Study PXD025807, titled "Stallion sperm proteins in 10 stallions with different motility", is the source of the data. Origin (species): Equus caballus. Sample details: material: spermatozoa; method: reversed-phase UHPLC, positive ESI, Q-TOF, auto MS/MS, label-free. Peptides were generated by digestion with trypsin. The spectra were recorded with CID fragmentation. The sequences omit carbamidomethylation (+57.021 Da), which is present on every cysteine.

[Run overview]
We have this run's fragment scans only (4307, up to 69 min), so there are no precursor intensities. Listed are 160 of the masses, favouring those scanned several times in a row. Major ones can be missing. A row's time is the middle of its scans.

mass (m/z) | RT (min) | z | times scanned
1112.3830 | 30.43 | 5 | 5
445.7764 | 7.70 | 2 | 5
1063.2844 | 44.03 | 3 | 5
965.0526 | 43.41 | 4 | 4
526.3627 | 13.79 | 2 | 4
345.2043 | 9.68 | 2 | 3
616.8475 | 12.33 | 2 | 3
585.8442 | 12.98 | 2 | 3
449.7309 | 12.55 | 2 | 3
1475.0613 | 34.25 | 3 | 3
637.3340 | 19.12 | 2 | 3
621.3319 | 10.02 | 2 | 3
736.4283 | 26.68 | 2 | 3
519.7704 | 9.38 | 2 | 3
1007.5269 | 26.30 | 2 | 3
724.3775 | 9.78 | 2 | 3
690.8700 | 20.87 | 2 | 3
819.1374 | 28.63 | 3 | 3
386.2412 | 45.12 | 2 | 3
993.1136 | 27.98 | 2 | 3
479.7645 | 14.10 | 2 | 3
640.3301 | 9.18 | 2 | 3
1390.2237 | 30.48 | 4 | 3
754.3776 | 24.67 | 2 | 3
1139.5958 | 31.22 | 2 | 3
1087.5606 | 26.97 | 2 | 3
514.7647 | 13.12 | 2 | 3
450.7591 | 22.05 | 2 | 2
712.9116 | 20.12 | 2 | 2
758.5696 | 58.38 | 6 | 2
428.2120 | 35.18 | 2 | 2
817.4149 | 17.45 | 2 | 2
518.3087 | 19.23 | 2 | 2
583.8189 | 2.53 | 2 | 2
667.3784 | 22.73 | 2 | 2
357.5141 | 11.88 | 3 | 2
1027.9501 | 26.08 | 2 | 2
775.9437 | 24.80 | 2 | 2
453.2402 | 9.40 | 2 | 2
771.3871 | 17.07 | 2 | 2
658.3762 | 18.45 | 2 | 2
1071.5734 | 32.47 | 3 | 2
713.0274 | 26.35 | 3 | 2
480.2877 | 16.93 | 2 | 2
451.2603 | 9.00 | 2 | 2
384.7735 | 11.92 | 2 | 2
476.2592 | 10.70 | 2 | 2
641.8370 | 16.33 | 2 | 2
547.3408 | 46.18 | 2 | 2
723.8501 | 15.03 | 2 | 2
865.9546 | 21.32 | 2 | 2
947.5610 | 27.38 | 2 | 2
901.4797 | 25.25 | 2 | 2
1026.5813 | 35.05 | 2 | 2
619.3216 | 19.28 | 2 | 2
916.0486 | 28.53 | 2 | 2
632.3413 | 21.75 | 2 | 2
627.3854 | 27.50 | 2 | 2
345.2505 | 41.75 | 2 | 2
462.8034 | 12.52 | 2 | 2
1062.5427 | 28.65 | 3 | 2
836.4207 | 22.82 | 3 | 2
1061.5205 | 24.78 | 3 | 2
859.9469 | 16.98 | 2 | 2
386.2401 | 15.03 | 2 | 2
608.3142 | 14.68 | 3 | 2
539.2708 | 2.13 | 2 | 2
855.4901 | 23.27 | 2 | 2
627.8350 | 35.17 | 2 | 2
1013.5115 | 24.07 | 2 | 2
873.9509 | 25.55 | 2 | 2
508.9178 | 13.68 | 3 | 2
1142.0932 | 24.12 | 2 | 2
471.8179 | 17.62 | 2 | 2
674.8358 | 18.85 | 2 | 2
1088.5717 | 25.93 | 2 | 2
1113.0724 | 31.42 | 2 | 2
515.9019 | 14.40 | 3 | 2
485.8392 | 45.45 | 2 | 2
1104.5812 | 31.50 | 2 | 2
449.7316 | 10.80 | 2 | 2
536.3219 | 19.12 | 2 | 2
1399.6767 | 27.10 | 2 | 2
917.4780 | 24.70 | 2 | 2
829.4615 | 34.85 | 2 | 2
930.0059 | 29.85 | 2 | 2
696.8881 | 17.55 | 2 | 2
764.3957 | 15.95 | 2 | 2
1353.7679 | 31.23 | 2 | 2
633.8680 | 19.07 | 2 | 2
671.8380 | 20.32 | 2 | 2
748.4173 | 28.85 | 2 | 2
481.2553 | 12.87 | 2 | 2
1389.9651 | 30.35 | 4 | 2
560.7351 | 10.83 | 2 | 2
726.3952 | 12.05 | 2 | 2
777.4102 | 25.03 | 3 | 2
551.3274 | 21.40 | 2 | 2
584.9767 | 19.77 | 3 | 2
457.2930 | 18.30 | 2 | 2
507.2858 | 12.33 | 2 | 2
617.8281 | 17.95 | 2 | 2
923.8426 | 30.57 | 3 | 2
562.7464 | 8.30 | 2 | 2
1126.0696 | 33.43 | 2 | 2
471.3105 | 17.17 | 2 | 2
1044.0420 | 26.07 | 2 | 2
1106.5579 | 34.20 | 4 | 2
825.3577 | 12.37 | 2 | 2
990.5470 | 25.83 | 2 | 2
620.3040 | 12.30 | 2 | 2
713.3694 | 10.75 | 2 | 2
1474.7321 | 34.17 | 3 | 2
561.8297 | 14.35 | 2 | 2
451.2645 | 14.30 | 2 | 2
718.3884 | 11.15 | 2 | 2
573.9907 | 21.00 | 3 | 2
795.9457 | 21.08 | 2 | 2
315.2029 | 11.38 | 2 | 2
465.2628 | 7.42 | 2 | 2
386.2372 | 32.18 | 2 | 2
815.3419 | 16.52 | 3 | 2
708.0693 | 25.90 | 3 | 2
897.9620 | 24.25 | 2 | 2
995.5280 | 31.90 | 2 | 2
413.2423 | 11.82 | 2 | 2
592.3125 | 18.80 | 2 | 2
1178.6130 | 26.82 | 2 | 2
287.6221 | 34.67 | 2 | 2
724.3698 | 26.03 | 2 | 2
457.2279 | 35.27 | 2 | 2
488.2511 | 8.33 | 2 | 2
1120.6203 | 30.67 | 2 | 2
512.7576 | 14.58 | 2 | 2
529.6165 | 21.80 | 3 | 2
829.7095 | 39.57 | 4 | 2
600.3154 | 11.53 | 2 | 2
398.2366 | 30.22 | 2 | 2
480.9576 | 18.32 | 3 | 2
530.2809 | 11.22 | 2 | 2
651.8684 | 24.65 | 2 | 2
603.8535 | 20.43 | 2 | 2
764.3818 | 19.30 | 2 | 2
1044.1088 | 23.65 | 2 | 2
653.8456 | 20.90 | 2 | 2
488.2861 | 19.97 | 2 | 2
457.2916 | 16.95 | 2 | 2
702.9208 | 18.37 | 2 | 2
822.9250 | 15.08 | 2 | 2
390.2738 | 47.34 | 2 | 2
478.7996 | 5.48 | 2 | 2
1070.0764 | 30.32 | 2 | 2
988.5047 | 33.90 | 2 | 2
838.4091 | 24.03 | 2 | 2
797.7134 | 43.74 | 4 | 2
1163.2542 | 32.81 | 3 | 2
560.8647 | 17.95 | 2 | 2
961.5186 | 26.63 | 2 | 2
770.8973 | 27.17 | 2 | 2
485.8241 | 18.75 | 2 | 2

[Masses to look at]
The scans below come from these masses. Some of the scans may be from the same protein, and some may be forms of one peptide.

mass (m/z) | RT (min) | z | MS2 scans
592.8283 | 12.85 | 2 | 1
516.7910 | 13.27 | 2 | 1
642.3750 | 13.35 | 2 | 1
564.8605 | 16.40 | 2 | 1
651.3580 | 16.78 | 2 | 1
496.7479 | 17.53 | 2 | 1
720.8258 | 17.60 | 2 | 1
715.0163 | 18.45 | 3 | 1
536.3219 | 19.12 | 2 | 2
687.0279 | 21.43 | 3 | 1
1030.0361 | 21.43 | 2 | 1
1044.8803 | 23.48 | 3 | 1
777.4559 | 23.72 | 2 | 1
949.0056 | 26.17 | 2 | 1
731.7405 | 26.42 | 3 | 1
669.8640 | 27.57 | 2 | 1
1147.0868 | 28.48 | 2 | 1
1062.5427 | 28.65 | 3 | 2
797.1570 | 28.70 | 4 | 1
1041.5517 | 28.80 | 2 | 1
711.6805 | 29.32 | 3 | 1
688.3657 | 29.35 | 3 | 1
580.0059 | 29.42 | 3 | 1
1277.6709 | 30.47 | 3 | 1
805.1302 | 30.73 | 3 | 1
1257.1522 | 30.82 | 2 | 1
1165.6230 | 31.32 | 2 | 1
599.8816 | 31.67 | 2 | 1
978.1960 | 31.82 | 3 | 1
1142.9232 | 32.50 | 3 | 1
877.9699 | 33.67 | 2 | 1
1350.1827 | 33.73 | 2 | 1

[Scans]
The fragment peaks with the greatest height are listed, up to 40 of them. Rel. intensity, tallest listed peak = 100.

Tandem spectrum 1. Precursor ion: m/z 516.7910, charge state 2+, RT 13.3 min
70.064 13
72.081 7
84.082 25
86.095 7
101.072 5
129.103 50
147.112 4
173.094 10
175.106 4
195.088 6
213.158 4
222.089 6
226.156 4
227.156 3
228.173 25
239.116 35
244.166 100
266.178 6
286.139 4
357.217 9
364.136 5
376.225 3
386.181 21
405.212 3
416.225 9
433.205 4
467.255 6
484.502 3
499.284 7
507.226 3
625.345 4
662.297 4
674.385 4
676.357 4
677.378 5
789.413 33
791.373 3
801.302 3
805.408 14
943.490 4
Sequences that fit:
1) VKEFGIDPK, probability 99%
Peaks accounted for:
ion	m/z
P immonium	70.064
V immonium	72.081
K-17 immonium	84.082
L/I immonium	86.095
y1-18	129.103
y1	147.112
y2-18	226.156
b2	228.173
y2	244.166
int(GID)	286.139
b3	357.217
int(KEF)	405.212
int(FGID)	433.205
y8(2+)	467.255
b6	674.385
y6	676.357
b7	789.413
y7	805.408

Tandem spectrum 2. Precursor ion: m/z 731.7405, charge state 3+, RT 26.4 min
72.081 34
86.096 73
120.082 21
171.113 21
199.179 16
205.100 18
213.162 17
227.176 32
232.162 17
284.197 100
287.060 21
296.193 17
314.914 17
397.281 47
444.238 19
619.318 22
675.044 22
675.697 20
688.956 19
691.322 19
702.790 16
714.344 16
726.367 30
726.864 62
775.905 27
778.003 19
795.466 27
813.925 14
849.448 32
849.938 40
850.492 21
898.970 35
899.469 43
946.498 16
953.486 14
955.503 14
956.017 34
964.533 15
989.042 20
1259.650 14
Sequences that fit:
1) GLLLVFVVDSADHNRLPEAK, probability 90%
Peaks accounted for:
ion	m/z
V immonium	72.081
L/I immonium	86.096
F immonium	120.082
b2	171.113
int(LL-28)	199.179
int(LV)	213.162
int(LL)	227.176
b3	284.197
b4	397.281
y11(2+)	619.318
y13(2+)	726.367
y14(2+)	775.905
y16(2+)	898.970
y16(2+)+i	899.469
y17-18(2+)	946.498
y17(2+)	955.503
y8	964.533

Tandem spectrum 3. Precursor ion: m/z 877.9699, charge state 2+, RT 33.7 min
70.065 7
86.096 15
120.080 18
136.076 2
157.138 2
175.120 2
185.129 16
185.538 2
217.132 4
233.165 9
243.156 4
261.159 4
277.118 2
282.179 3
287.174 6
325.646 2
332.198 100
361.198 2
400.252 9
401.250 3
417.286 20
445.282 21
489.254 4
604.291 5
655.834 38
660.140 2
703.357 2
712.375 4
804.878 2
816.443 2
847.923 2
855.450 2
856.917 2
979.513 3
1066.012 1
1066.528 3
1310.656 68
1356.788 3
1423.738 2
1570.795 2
Sequences that fit:
1) IAFIPFSYLVDQWR, probability 99%
Peaks accounted for:
ion	m/z
P immonium	70.065
L/I immonium	86.096
F immonium	120.080
Y immonium	136.076
y1	175.120
b2	185.129
int(FI-28)	233.165
int(FI)	261.159
b3	332.198
y2	361.198
a4	417.286
b4	445.282
y3	489.254
y4	604.291
y10(2+)	655.834
y5	703.357
y11(2+)	712.375
y6	816.443
y7	979.513
y8	1066.528
y10	1310.656
y11	1423.738
y12	1570.795

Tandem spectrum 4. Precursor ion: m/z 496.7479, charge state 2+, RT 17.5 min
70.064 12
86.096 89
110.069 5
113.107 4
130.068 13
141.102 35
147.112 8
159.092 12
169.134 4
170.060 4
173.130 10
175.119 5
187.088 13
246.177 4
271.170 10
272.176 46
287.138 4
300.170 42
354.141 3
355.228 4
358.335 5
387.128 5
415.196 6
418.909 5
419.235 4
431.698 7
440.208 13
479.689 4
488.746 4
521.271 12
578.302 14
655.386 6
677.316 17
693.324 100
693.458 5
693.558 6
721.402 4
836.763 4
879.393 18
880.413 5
Sequences that fit:
1) LWDGSGMVK, probability 99%
Peaks accounted for:
ion	m/z
L/I immonium	86.096
y1	147.112
W immonium	159.092
y2	246.177
a2	272.176
b2	300.170
b3	415.196
y8-17(2+)	431.698
y8(2+)	440.208
y5	521.271
y6	578.302
y7	693.324
y8	879.393

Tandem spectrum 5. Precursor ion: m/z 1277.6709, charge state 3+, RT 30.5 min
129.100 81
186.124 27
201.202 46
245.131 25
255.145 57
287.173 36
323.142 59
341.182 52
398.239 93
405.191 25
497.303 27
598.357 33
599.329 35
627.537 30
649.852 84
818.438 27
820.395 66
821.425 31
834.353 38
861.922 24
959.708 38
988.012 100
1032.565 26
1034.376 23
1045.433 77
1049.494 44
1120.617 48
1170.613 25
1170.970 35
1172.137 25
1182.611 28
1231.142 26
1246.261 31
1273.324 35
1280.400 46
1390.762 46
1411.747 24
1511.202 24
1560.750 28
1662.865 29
Sequences that fit:
1) GYTGKPITDVINIGIGGSDLGPLMVTEALKPYSSGGPR, probability 60%
2) something else, probability 40%
Peaks accounted for:
ion	m/z
b5-18(2+)	245.131
y2-17	255.145
b8	818.438
y8	820.395
b14-18	1411.747
y33(2+)	1662.865

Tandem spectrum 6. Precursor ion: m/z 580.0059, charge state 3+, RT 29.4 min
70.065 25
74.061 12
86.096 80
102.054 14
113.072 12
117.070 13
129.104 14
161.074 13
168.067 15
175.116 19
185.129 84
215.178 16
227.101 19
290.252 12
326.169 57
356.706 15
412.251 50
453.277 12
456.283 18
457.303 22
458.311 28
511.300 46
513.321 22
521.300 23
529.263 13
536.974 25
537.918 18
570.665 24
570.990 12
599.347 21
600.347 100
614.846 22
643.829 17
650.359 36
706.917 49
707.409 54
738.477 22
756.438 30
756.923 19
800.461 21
Sequences that fit:
1) ALEADLVLLTVSGPALR, probability 90%
Peaks accounted for:
ion	m/z
P immonium	70.065
T immonium	74.061
L/I immonium	86.096
E immonium	102.054
y1	175.116
b2	185.129
y5	513.321
y6	600.347
y8	800.461

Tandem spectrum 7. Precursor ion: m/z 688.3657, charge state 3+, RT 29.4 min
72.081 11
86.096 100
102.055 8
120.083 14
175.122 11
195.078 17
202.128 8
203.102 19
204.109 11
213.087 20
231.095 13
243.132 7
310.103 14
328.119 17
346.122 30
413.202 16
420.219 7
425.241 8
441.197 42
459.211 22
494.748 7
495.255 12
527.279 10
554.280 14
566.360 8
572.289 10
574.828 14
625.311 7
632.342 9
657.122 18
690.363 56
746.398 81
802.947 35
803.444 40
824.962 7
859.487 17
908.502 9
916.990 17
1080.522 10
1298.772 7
Sequences that fit:
1) ETDLLLDDSLVSLFGNRR, probability 90%
Peaks accounted for:
ion	m/z
V immonium	72.081
L/I immonium	86.096
a1	102.055
F immonium	120.083
y1	175.122
a2	203.102
b2-18	213.087
b2	231.095
y4-17(2+)	243.132
b3-18	328.119
b3	346.122
y7(2+)	425.241
b4-18	441.197
b4	459.211
b5-18	554.280
b5	572.289
y10(2+)	574.828
y11(2+)	632.342
y13(2+)	746.398
y14(2+)	802.947
y14(2+)+i	803.444
y15(2+)	859.487
y16-17(2+)	908.502
y16(2+)	916.990

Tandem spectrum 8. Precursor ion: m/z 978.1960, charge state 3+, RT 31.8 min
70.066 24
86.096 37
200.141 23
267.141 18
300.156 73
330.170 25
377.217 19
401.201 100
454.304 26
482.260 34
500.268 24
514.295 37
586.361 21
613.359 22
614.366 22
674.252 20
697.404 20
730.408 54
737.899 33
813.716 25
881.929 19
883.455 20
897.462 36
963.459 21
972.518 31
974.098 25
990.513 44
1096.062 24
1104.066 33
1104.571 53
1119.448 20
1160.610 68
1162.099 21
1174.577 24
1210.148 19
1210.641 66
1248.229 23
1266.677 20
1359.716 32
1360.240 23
Sequences that fit:
1) LTDAIVLNLTNQYVELLDREELTTR, probability 90%
Peaks accounted for:
ion	m/z
L/I immonium	86.096
int(DAI)	300.156
b3	330.170
y3	377.217
b4	401.201
b5	514.295
b6	613.359
precursor-17(3+)	972.518
y16(2+)	990.513
y18(2+)	1104.066
y18(2+)+i	1104.571
y19(2+)	1160.610
y20(2+)	1210.148
y21(2+)	1266.677
y23(2+)	1359.716

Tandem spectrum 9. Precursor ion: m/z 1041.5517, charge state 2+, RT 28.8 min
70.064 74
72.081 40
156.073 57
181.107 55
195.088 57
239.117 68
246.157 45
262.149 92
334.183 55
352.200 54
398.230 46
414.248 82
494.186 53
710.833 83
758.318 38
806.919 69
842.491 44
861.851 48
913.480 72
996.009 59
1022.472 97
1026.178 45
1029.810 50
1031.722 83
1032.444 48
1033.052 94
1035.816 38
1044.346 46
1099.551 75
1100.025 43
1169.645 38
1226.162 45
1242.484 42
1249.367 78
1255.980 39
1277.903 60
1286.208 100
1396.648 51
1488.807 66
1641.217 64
Sequences that fit:
1) HTLLEYLLGEGNLSQPAAR, probability 80%
2) something else, probability 20%
Peaks accounted for:
ion	m/z
P immonium	70.064
b2	239.117
y2	246.157
b3-18	334.183
b3	352.200
y4	414.248
y9	913.480
precursor-17(2+)	1033.052
y11	1099.551
y14	1488.807

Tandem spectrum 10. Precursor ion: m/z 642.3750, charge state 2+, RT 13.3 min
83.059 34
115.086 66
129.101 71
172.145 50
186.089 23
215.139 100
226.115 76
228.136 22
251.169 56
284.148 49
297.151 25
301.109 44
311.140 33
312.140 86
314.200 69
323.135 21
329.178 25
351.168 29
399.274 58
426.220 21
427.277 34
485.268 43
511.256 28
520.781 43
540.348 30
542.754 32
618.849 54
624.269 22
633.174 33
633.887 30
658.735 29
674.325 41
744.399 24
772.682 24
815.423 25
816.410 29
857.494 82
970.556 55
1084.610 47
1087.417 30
Sequences that fit:
1) KANILPATSVNR, probability 90%
Peaks accounted for:
ion	m/z
a2	172.145
b3-17	297.151
b5	540.348
y7	744.399
y8	857.494
y9	970.556
y10	1084.610

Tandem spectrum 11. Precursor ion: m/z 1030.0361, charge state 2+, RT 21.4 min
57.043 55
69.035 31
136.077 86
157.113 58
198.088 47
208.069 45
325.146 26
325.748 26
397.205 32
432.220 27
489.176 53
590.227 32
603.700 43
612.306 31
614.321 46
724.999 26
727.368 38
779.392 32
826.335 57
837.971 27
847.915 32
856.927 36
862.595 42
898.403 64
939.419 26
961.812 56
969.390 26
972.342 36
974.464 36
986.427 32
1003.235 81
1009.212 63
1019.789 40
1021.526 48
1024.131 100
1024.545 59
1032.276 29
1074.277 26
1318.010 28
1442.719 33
Sequences that fit:
1) FSLTLNTNHGHILVDYSK, probability 60%
2) something else, probability 40%
Peaks accounted for:
ion	m/z
Y immonium	136.077
y3	397.205
y15-17(2+)	847.915
precursor-17(2+)	1021.526

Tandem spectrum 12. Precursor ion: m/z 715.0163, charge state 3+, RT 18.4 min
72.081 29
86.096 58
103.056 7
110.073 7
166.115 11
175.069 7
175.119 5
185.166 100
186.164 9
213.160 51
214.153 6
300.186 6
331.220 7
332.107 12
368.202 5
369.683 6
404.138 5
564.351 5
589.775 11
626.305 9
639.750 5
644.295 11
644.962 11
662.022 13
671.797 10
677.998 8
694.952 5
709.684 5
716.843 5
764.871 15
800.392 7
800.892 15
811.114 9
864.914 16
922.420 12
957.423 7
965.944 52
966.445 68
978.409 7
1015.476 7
Sequences that fit:
1) LVSDEAEASKFVEEYDRR, probability 99%
Peaks accounted for:
ion	m/z
V immonium	72.081
L/I immonium	86.096
y2(2+)	166.115
y1	175.119
a2	185.166
b2	213.160
b3	300.186
y2	331.220
int(SDE)	332.107
y5(2+)	369.683
y16(3+)	644.295
y12(2+)	764.871
y13(2+)	800.392
y14(2+)	864.914
y15(2+)	922.420
y16-17(2+)	957.423
y16(2+)	965.944
y16(2+)+i	966.445
y17(2+)	1015.476

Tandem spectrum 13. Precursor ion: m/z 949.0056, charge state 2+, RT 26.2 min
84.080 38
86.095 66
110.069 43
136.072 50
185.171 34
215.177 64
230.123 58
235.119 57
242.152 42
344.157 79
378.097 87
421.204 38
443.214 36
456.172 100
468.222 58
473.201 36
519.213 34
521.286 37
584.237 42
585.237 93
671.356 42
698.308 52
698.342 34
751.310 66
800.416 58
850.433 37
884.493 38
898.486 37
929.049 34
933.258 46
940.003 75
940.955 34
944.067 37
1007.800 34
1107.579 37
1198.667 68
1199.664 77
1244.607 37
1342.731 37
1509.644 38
Sequences that fit:
1) VVEDLPHGFLSLAALCR, probability 60%
2) something else, probability 40%
Peaks accounted for:
ion	m/z
L/I immonium	86.095
H immonium	110.069
b4	443.214
y12(2+)	671.356
precursor-18(2+)	940.003
b10	1107.579

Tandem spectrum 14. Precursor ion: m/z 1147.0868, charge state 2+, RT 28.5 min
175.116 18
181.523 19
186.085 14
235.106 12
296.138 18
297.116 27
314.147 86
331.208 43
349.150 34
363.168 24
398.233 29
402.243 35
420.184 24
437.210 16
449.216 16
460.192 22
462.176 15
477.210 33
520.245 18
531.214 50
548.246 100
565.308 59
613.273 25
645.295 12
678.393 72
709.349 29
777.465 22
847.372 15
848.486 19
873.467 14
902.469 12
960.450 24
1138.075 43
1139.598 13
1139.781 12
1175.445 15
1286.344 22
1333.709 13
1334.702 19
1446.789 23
Sequences that fit:
1) QGQYAPMAIEEQVAVIYAGVR, probability 99%
Peaks accounted for:
ion	m/z
y1	175.116
b2	186.085
int(YA)	235.106
b3-18	296.138
b3-17	297.116
b3	314.147
y3	331.208
int(GQY)	349.150
int(QYA)	363.168
y4	402.243
int(GQYA)	420.184
a4	449.216
b4	477.210
b5-17	531.214
b5	548.246
y5	565.308
b6	645.295
y6	678.393
y7	777.465
b8	847.372
y8	848.486
y16(2+)	873.467
b9	960.450
precursor-18(2+)	1138.075
y12	1333.709
y12+i	1334.702
y13	1446.789

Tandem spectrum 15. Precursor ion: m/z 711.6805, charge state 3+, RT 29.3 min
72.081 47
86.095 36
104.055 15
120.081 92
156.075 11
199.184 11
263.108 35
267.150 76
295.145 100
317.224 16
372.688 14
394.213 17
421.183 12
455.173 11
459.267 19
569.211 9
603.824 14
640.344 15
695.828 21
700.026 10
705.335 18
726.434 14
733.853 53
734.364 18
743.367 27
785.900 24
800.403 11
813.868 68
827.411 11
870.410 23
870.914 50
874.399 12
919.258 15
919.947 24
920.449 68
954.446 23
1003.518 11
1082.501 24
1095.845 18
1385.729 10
Sequences that fit:
1) FFVLCGDLVHAMPGMPWR, probability 90%
Peaks accounted for:
ion	m/z
V immonium	72.081
L/I immonium	86.095
M immonium	104.055
F immonium	120.081
a2	267.150
b2	295.145
b3	394.213
b12(2+)	695.828
y12(2+)	705.335
y13(2+)	733.853
y6	743.367
y14(2+)	813.868
y15(2+)	870.410
y7	874.399
y16(2+)	919.947
y9	1082.501

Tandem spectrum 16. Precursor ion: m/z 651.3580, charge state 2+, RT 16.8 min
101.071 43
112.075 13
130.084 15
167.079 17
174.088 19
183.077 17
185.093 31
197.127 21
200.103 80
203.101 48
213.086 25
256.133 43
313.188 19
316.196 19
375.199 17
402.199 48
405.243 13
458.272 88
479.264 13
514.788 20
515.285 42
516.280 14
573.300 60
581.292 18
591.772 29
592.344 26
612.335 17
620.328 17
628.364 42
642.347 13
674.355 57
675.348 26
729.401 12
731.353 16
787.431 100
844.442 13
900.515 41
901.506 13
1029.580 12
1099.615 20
Sequences that fit:
1) TTAQLLTDPSVR, probability 99%
Peaks accounted for:
ion	m/z
Q immonium	101.071
b2-18	185.093
int(AQ)	200.103
b2	203.101
int(DP)	213.086
b3-18	256.133
int(AQL)	313.188
b4	402.199
y4	458.272
y9(2+)	514.788
b5	515.285
y5	573.300
b6	628.364
precursor-18(2+)	642.347
y6	674.355
b7	729.401
y7	787.431
b8	844.442
y8	900.515
y10	1099.615

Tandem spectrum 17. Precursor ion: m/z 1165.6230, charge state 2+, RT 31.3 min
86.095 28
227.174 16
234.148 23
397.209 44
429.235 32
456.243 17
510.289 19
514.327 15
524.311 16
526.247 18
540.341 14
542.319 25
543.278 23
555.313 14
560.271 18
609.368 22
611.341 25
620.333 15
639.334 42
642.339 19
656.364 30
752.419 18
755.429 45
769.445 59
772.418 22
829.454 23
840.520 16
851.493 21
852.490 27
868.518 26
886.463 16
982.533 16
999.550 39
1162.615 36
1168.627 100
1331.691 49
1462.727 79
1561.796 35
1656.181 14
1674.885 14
Sequences that fit:
1) ILSDLNLVMYPELGYVIYSK, probability 99%
Peaks accounted for:
ion	m/z
L/I immonium	86.095
b2	227.174
y2	234.148
y3	397.209
b4	429.235
int(DLNL)	456.243
y4	510.289
a5	514.327
b5-18	524.311
b5	542.319
int(PELGY)	560.271
y5	609.368
b6-17	639.334
b6	656.364
b7-17	752.419
b7	769.445
y6	772.418
y7	829.454
a8	840.520
b8-17	851.493
b8	868.518
y15-17(2+)	886.463
b9-17	982.533
b9	999.550
b10	1162.615
y10	1168.627
y11	1331.691
y12	1462.727
y13	1561.796
y14	1674.885

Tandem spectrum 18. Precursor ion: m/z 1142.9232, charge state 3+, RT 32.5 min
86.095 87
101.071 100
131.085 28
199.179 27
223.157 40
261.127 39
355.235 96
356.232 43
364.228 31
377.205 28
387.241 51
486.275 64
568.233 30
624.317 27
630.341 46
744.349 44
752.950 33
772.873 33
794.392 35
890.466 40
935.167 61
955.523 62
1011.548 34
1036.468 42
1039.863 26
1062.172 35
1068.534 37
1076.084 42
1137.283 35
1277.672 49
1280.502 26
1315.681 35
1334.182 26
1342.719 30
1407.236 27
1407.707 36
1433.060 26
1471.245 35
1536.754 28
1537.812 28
Sequences that fit:
1) ILQMEEEYIQQLCEDIIHLKPDVVITEK, probability 90%
Peaks accounted for:
ion	m/z
L/I immonium	86.095
Q immonium	101.071
a2	199.179
b3	355.235
y3	377.205
b4	486.275
b6	744.349
y13(2+)	752.950
y17(2+)	1011.548
b8	1036.468
y21(2+)	1277.672
y24(2+)	1471.245
y25(2+)	1536.754

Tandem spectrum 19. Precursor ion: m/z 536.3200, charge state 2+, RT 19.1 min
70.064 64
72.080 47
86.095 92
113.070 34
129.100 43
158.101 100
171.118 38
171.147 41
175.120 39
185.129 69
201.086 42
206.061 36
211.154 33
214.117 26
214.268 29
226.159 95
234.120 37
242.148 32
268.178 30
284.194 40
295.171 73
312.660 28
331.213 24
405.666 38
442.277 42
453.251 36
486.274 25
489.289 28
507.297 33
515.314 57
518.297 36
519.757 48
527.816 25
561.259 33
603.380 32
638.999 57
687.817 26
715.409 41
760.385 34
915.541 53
Sequences that fit:
1) RVNFIPGLR, probability 90%
Peaks accounted for:
ion	m/z
P immonium	70.064
V immonium	72.080
L/I immonium	86.095
y1	175.120
y4	442.277
precursor-17(2+)	527.816
y8	915.541

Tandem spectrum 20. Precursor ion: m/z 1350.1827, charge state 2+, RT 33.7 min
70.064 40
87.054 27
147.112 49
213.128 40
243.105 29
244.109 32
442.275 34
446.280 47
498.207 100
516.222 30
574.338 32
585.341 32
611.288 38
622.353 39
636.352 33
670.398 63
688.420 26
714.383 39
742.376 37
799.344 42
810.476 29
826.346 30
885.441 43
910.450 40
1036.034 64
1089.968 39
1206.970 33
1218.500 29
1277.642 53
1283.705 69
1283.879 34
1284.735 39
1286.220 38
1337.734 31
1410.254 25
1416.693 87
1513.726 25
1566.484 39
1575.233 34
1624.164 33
Sequences that fit:
1) NQWSIIGEFNNLPQEELIQWIK, probability 90%
Peaks accounted for:
ion	m/z
P immonium	70.064
a1	87.054
y1	147.112
b2	243.105
y3	446.280
b4-18	498.207
b4	516.222
y4	574.338
b5-18	611.288
y5-17	670.398
b6	742.376
b8-18	910.450
y17(2+)	1036.034
y10	1283.705
b12	1416.693
b13	1513.726

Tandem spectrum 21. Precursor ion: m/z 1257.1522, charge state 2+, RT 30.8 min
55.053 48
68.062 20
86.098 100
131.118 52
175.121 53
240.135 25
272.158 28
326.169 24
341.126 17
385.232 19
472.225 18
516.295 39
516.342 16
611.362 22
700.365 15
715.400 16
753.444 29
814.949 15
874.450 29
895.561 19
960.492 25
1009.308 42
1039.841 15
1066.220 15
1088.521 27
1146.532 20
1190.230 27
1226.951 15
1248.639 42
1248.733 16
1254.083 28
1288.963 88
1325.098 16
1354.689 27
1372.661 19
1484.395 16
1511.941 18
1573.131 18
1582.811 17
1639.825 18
Sequences that fit:
1) TGILMLNMGGPETLGEVHDFLLR, probability 60%
2) something else, probability 40%
Peaks accounted for:
ion	m/z
L/I immonium	86.098
y1	175.121
b3	272.158
b5	516.295
b6-18	611.362
b8	874.450
precursor-17(2+)	1248.639
y14	1582.811
y15	1639.825

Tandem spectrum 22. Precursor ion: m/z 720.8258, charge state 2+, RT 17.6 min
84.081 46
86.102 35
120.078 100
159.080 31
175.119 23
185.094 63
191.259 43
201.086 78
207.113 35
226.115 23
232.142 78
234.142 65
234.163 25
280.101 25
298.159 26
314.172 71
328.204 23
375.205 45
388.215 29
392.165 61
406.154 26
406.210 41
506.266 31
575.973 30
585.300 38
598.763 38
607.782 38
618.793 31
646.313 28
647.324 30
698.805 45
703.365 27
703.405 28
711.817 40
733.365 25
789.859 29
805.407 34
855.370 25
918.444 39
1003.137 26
Sequences that fit:
1) FGSCANADILCGR, probability 90%
Peaks accounted for:
ion	m/z
F immonium	120.078
y1	175.119
y2	232.142
y3	392.165
precursor-18(2+)	711.817
y6	733.365
y8	918.444

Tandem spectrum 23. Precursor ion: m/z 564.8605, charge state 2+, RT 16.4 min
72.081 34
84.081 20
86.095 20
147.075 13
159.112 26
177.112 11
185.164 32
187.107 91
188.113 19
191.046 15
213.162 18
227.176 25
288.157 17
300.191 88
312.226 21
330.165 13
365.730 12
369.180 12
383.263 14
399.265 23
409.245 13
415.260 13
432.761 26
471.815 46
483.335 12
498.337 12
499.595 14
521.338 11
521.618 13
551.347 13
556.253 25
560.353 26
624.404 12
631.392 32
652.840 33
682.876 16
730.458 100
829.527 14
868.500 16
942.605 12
Sequences that fit:
1) SVLVVAGSLKR, probability 99%
Peaks accounted for:
ion	m/z
V immonium	72.081
K-17 immonium	84.081
L/I immonium	86.095
a2	159.112
int(VL-28)	185.164
b2	187.107
int(VL)	213.162
b3	300.191
int(VLV)	312.226
y7(2+)	365.730
int(LVVA)	383.263
b4	399.265
y8(2+)	415.260
y9(2+)	471.815
b5	498.337
y10(2+)	521.338
b6-18	551.347
y5	560.353
y6	631.392
y7	730.458
y8	829.527
y9	942.605

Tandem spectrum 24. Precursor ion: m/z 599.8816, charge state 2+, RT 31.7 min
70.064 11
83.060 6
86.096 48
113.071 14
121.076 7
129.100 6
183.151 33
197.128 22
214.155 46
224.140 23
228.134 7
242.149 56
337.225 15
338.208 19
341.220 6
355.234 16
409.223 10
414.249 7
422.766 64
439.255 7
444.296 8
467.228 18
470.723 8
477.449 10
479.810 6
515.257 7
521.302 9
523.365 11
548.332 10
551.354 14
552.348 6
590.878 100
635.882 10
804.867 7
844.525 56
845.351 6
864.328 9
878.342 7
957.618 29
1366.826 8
Sequences that fit:
1) QILPILNIFK, probability 90%
Peaks accounted for:
ion	m/z
P immonium	70.064
L/I immonium	86.096
a2	214.155
b2-18	224.140
int(LN)	228.134
b2	242.149
b3-18	337.225
b3-17	338.208
int(ILN)	341.220
b3	355.234
y7-17(2+)	414.249
y7(2+)	422.766
y4	521.302
int(PILNI)	551.354
precursor-18(2+)	590.878
y7	844.525
y8	957.618

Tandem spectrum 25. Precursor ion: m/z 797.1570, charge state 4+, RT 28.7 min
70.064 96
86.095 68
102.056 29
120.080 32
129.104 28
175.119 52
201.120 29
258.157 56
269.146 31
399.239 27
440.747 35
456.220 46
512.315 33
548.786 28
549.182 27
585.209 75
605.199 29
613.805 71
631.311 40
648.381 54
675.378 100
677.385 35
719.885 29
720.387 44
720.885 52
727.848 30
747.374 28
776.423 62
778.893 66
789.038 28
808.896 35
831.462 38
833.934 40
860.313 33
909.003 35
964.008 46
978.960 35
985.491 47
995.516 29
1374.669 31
Sequences that fit:
1) LRELYPDEQDLFDIVLMTNNHAQVGVR, probability 90%
Peaks accounted for:
ion	m/z
P immonium	70.064
L/I immonium	86.095
E immonium	102.056
F immonium	120.080
y1	175.119
b3	399.239
y8(2+)	440.747
b4	512.315
int(PDEQD)	585.209
y11(2+)	613.805
b5	675.378
y13(2+)	719.885
y13(2+)+i	720.387
y13(2+)+2i	720.885
y14(2+)	776.423
b13-18(2+)	808.896
y15(2+)	833.934
y17(2+)	964.008

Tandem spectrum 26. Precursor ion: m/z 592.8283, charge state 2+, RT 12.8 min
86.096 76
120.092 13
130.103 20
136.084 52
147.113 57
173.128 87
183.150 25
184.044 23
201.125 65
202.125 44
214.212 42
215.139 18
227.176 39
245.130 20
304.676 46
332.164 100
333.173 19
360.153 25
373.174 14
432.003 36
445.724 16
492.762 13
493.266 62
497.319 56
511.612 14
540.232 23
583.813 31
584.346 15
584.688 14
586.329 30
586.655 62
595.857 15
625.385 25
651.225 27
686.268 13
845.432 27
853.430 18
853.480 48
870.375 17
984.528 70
Sequences that fit:
1) SIMLDQPKPR, probability 90%
Peaks accounted for:
ion	m/z
L/I immonium	86.096
a2	173.128
b2	201.125
int(IM)	245.130
y5-17(2+)	304.676
b3	332.164
y8(2+)	492.762
y4	497.319
precursor-18(2+)	583.813
y5	625.385
y7	853.480
y8	984.528

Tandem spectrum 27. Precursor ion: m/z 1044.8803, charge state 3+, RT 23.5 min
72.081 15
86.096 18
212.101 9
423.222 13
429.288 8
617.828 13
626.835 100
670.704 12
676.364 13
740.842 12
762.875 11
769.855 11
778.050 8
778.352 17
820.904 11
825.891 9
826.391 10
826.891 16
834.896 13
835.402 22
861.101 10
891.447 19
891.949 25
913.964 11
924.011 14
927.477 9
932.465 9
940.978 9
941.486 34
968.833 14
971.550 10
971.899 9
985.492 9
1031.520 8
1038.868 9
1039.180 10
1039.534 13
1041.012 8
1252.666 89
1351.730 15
Sequences that fit:
1) QTVGLGQAGDHQSFEILVPPLDGQSSKPAR, probability 60%
2) something else, probability 40%
Peaks accounted for:
ion	m/z
V immonium	72.081
L/I immonium	86.096
b2-18	212.101
int(PPLD)	423.222
y12-18(2+)	617.828
y12(2+)	626.835
y13(2+)	676.364
b15-17(2+)	769.855
b15(2+)	778.352
b16-18(2+)	825.891
b16-17(2+)	826.391
b16-17(2+)+i	826.891
b16(2+)	834.896
b16(2+)+i	835.402
b17(2+)	891.447
b17(2+)+i	891.949
y9-18	927.477
b18-17(2+)	932.465
b18(2+)	940.978
precursor-18(3+)	1038.868
precursor-17(3+)	1039.180
y12	1252.666
y13	1351.730

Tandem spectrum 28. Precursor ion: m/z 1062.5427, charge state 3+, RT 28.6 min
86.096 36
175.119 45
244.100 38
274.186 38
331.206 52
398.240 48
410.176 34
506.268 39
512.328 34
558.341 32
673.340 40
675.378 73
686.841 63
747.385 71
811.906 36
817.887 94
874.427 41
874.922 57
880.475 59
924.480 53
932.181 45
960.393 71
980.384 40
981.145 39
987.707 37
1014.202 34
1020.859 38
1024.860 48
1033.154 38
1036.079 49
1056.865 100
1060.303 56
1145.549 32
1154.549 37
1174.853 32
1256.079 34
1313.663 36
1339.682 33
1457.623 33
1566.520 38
Same neutral mass as scan 25, at another charge and at about the same time. The peaks in common include that scan's b4, b5 and y1.
Sequences that fit:
1) LRELYPDEQDLFDIVLMTNNHAQVGVR, probability 90%
Peaks accounted for:
ion	m/z
L/I immonium	86.096
y1	175.119
y2	274.186
y3	331.206
b4	512.328
y5	558.341
b5	675.378
b11(2+)	686.841
b13(2+)	817.887
b14(2+)	874.427
b14(2+)+i	874.922
y8	880.475
precursor-17(3+)	1056.865
y12	1339.682

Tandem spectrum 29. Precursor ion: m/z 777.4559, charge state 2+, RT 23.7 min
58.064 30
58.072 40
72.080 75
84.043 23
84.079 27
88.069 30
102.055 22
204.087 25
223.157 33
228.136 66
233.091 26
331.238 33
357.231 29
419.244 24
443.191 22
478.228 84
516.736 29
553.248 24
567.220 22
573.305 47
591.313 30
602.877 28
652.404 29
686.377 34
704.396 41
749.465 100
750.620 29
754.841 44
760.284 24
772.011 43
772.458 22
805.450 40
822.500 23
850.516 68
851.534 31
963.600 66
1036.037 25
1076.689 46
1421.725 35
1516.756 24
Sequences that fit:
1) YSVQLLTPAHLLAK, probability 99%
Peaks accounted for:
ion	m/z
V immonium	72.080
int(VQ)	228.136
b2-18	233.091
y3	331.238
b4	478.228
b5-18	573.305
b5	591.313
y11(2+)	602.877
y6	652.404
b6-18	686.377
b6	704.396
y7	749.465
b7	805.450
y8	850.516
y9	963.600
y10	1076.689

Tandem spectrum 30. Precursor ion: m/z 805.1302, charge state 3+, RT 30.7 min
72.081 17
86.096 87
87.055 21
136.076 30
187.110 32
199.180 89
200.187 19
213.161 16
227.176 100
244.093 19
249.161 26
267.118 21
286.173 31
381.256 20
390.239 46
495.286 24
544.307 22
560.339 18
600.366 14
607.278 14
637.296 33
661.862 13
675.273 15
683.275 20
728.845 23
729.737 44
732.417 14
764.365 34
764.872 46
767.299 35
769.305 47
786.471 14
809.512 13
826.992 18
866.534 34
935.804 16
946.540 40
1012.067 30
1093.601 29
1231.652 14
Sequences that fit:
1) LLYMCGGLLERPLILAEVVPR with an M+1 precursor, probability 75%
2) something else, probability 25%
Peaks accounted for:
ion	m/z
V immonium	72.081
L/I immonium	86.096
Y immonium	136.076
a2	199.180
b2	227.176
b3	390.239
y14(2+)	809.512
y16(2+)	866.534
y17(2+)	946.540
y18(2+)	1012.067
y19(2+)	1093.601

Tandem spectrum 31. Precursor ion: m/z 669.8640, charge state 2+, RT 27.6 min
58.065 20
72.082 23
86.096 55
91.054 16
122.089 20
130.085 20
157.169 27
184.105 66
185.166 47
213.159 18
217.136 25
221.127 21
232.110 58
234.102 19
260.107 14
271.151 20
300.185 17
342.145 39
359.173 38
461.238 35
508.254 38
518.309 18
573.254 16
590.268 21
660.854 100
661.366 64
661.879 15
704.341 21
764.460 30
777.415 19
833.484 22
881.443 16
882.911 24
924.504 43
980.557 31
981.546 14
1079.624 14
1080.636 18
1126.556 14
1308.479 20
Sequences that fit:
1) QMVFTLTVPFR, probability 90%
Peaks accounted for:
ion	m/z
V immonium	72.082
L/I immonium	86.096
a2	232.110
b2	260.107
b3-17	342.145
b3	359.173
y4	518.309
b5-17	590.268
precursor-18(2+)	660.854
y7	833.484
y8	980.557
y9	1079.624
y9+i	1080.636

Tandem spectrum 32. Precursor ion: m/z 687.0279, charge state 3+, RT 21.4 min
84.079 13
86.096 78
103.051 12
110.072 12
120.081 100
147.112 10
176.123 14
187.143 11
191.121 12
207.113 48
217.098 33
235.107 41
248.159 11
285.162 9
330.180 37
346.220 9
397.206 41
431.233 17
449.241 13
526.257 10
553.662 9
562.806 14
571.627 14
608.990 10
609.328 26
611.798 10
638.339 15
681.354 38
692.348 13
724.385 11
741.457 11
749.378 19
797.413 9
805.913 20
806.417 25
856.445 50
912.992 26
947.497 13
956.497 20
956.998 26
Sequences that fit:
1) FSLTLNTNHGHILVDYSK, probability 99%
Peaks accounted for:
ion	m/z
K-17 immonium	84.079
L/I immonium	86.096
H immonium	110.072
F immonium	120.081
y1	147.112
a2	207.113
b2-18	217.098
b2	235.107
b3-18	330.180
y3	397.206
b4-18	431.233
b4	449.241
y16(3+)	608.990
b11(2+)	611.798
precursor-17(3+)	681.354
y12(2+)	692.348
y6	724.385
y13(2+)	749.378
y14-17(2+)	797.413
y14(2+)	805.913
y14(2+)+i	806.417
y15(2+)	856.445
y16(2+)	912.992
y17-18(2+)	947.497
y17(2+)	956.497
y17(2+)+i	956.998

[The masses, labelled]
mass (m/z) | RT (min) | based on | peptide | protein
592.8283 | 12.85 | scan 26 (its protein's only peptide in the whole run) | SIMLDQPKPR | CFAP161 (rests on one peptide)
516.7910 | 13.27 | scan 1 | VKEFGIDPK | GPI
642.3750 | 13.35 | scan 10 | KANILPATSVNR | CFAP45
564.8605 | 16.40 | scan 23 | SVLVVAGSLKR | DNAH17
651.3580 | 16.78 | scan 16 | TTAQLLTDPSVR | CIMIP2A
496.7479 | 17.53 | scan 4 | LWDGSGMVK | IL4I1
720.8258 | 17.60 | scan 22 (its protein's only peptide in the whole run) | FGSCANADILCGR | ADAM metallopeptidase domain 21 (A0A3Q2HFC8) (rests on one peptide)
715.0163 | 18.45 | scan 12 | LVSDEAEASKFVEEYDRR | ACE
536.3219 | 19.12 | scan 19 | RVNFIPGLR | PDHA2
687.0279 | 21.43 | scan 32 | FSLTLNTNHGHILVDYSK | GPI
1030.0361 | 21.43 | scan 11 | FSLTLNTNHGHILVDYSK (uncertain) | GPI, if the peptide is right
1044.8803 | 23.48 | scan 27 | QTVGLGQAGDHQSFEILVPPLDGQSSKPAR (uncertain) | LRRC37A/B like protein 1 C-terminal domain-containing protein (A0A9L0T5T2), if the peptide is right
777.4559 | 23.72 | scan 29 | YSVQLLTPAHLLAK | RUVBL1
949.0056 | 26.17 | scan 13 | VVEDLPHGFLSLAALCR (uncertain) | LIPE, if the peptide is right
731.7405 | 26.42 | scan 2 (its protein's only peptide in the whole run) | GLLLVFVVDSADHNRLPEAK | ARL9 (rests on one peptide)
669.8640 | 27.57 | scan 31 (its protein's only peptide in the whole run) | QMVFTLTVPFR | L antigen family member 3 (A0A3Q2H5R3) (rests on one peptide)
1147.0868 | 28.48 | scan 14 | QGQYAPMAIEEQVAVIYAGVR | ATP5F1A
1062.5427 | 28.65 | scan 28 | LRELYPDEQDLFDIVLMTNNHAQVGVR | NT5C1B
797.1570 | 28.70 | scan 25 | LRELYPDEQDLFDIVLMTNNHAQVGVR | NT5C1B
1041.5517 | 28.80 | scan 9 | HTLLEYLLGEGNLSQPAAR (uncertain) | IL4I1, if the peptide is right
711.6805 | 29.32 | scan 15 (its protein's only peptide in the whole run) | FFVLCGDLVHAMPGMPWR | Serine/threonine-protein phosphatase CPPED1 (A0A3Q2I7F6) (rests on one peptide)
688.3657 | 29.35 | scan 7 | ETDLLLDDSLVSLFGNRR | Peroxiredoxin-5 (A0A9L0TGT9)
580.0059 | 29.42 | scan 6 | ALEADLVLLTVSGPALR | IL4I1
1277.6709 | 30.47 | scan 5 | GYTGKPITDVINIGIGGSDLGPLMVTEALKPYSSGGPR (uncertain) | GPI, if the peptide is right
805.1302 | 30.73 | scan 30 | LLYMCGGLLERPLILAEVVPR with an M+1 precursor (uncertain) | DNAH17, if the peptide is right
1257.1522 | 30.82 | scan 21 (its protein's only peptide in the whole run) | TGILMLNMGGPETLGEVHDFLLR (uncertain) | FECH, if the peptide is right (rests on one peptide)
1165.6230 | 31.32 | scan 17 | ILSDLNLVMYPELGYVIYSK | F-actin-capping protein subunit alpha (A0A3Q2HB92)
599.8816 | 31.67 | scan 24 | QILPILNIFK | PACRG
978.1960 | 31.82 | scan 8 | LTDAIVLNLTNQYVELLDREELTTR | MROH2B
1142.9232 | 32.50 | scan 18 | ILQMEEEYIQQLCEDIIHLKPDVVITEK | CCT3
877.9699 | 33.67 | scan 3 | IAFIPFSYLVDQWR | ACE
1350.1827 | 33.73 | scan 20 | NQWSIIGEFNNLPQEELIQWIK | DPY19L2

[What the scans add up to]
- Scans 1 and 32: 2 peptides of Glucose-6-phosphate isomerase (GPI, A0A9L0SXU9). These scans cover residues 128-145 and 341-349 of its 646 residues. Scans 5 and 11 may belong here too.
- Scans 3 and 12: 2 peptides of Angiotensin-converting enzyme (ACE, F6ZSR4). These scans cover residues 662-679 and 1080-1093 of its 1326 residues.
- Scans 4 and 6: 2 peptides of L-amino-acid oxidase (IL4I1, A0A5F5PJ15). These scans cover residues 334-350 and 456-464 of its 581 residues. Scan 9 may belong here too.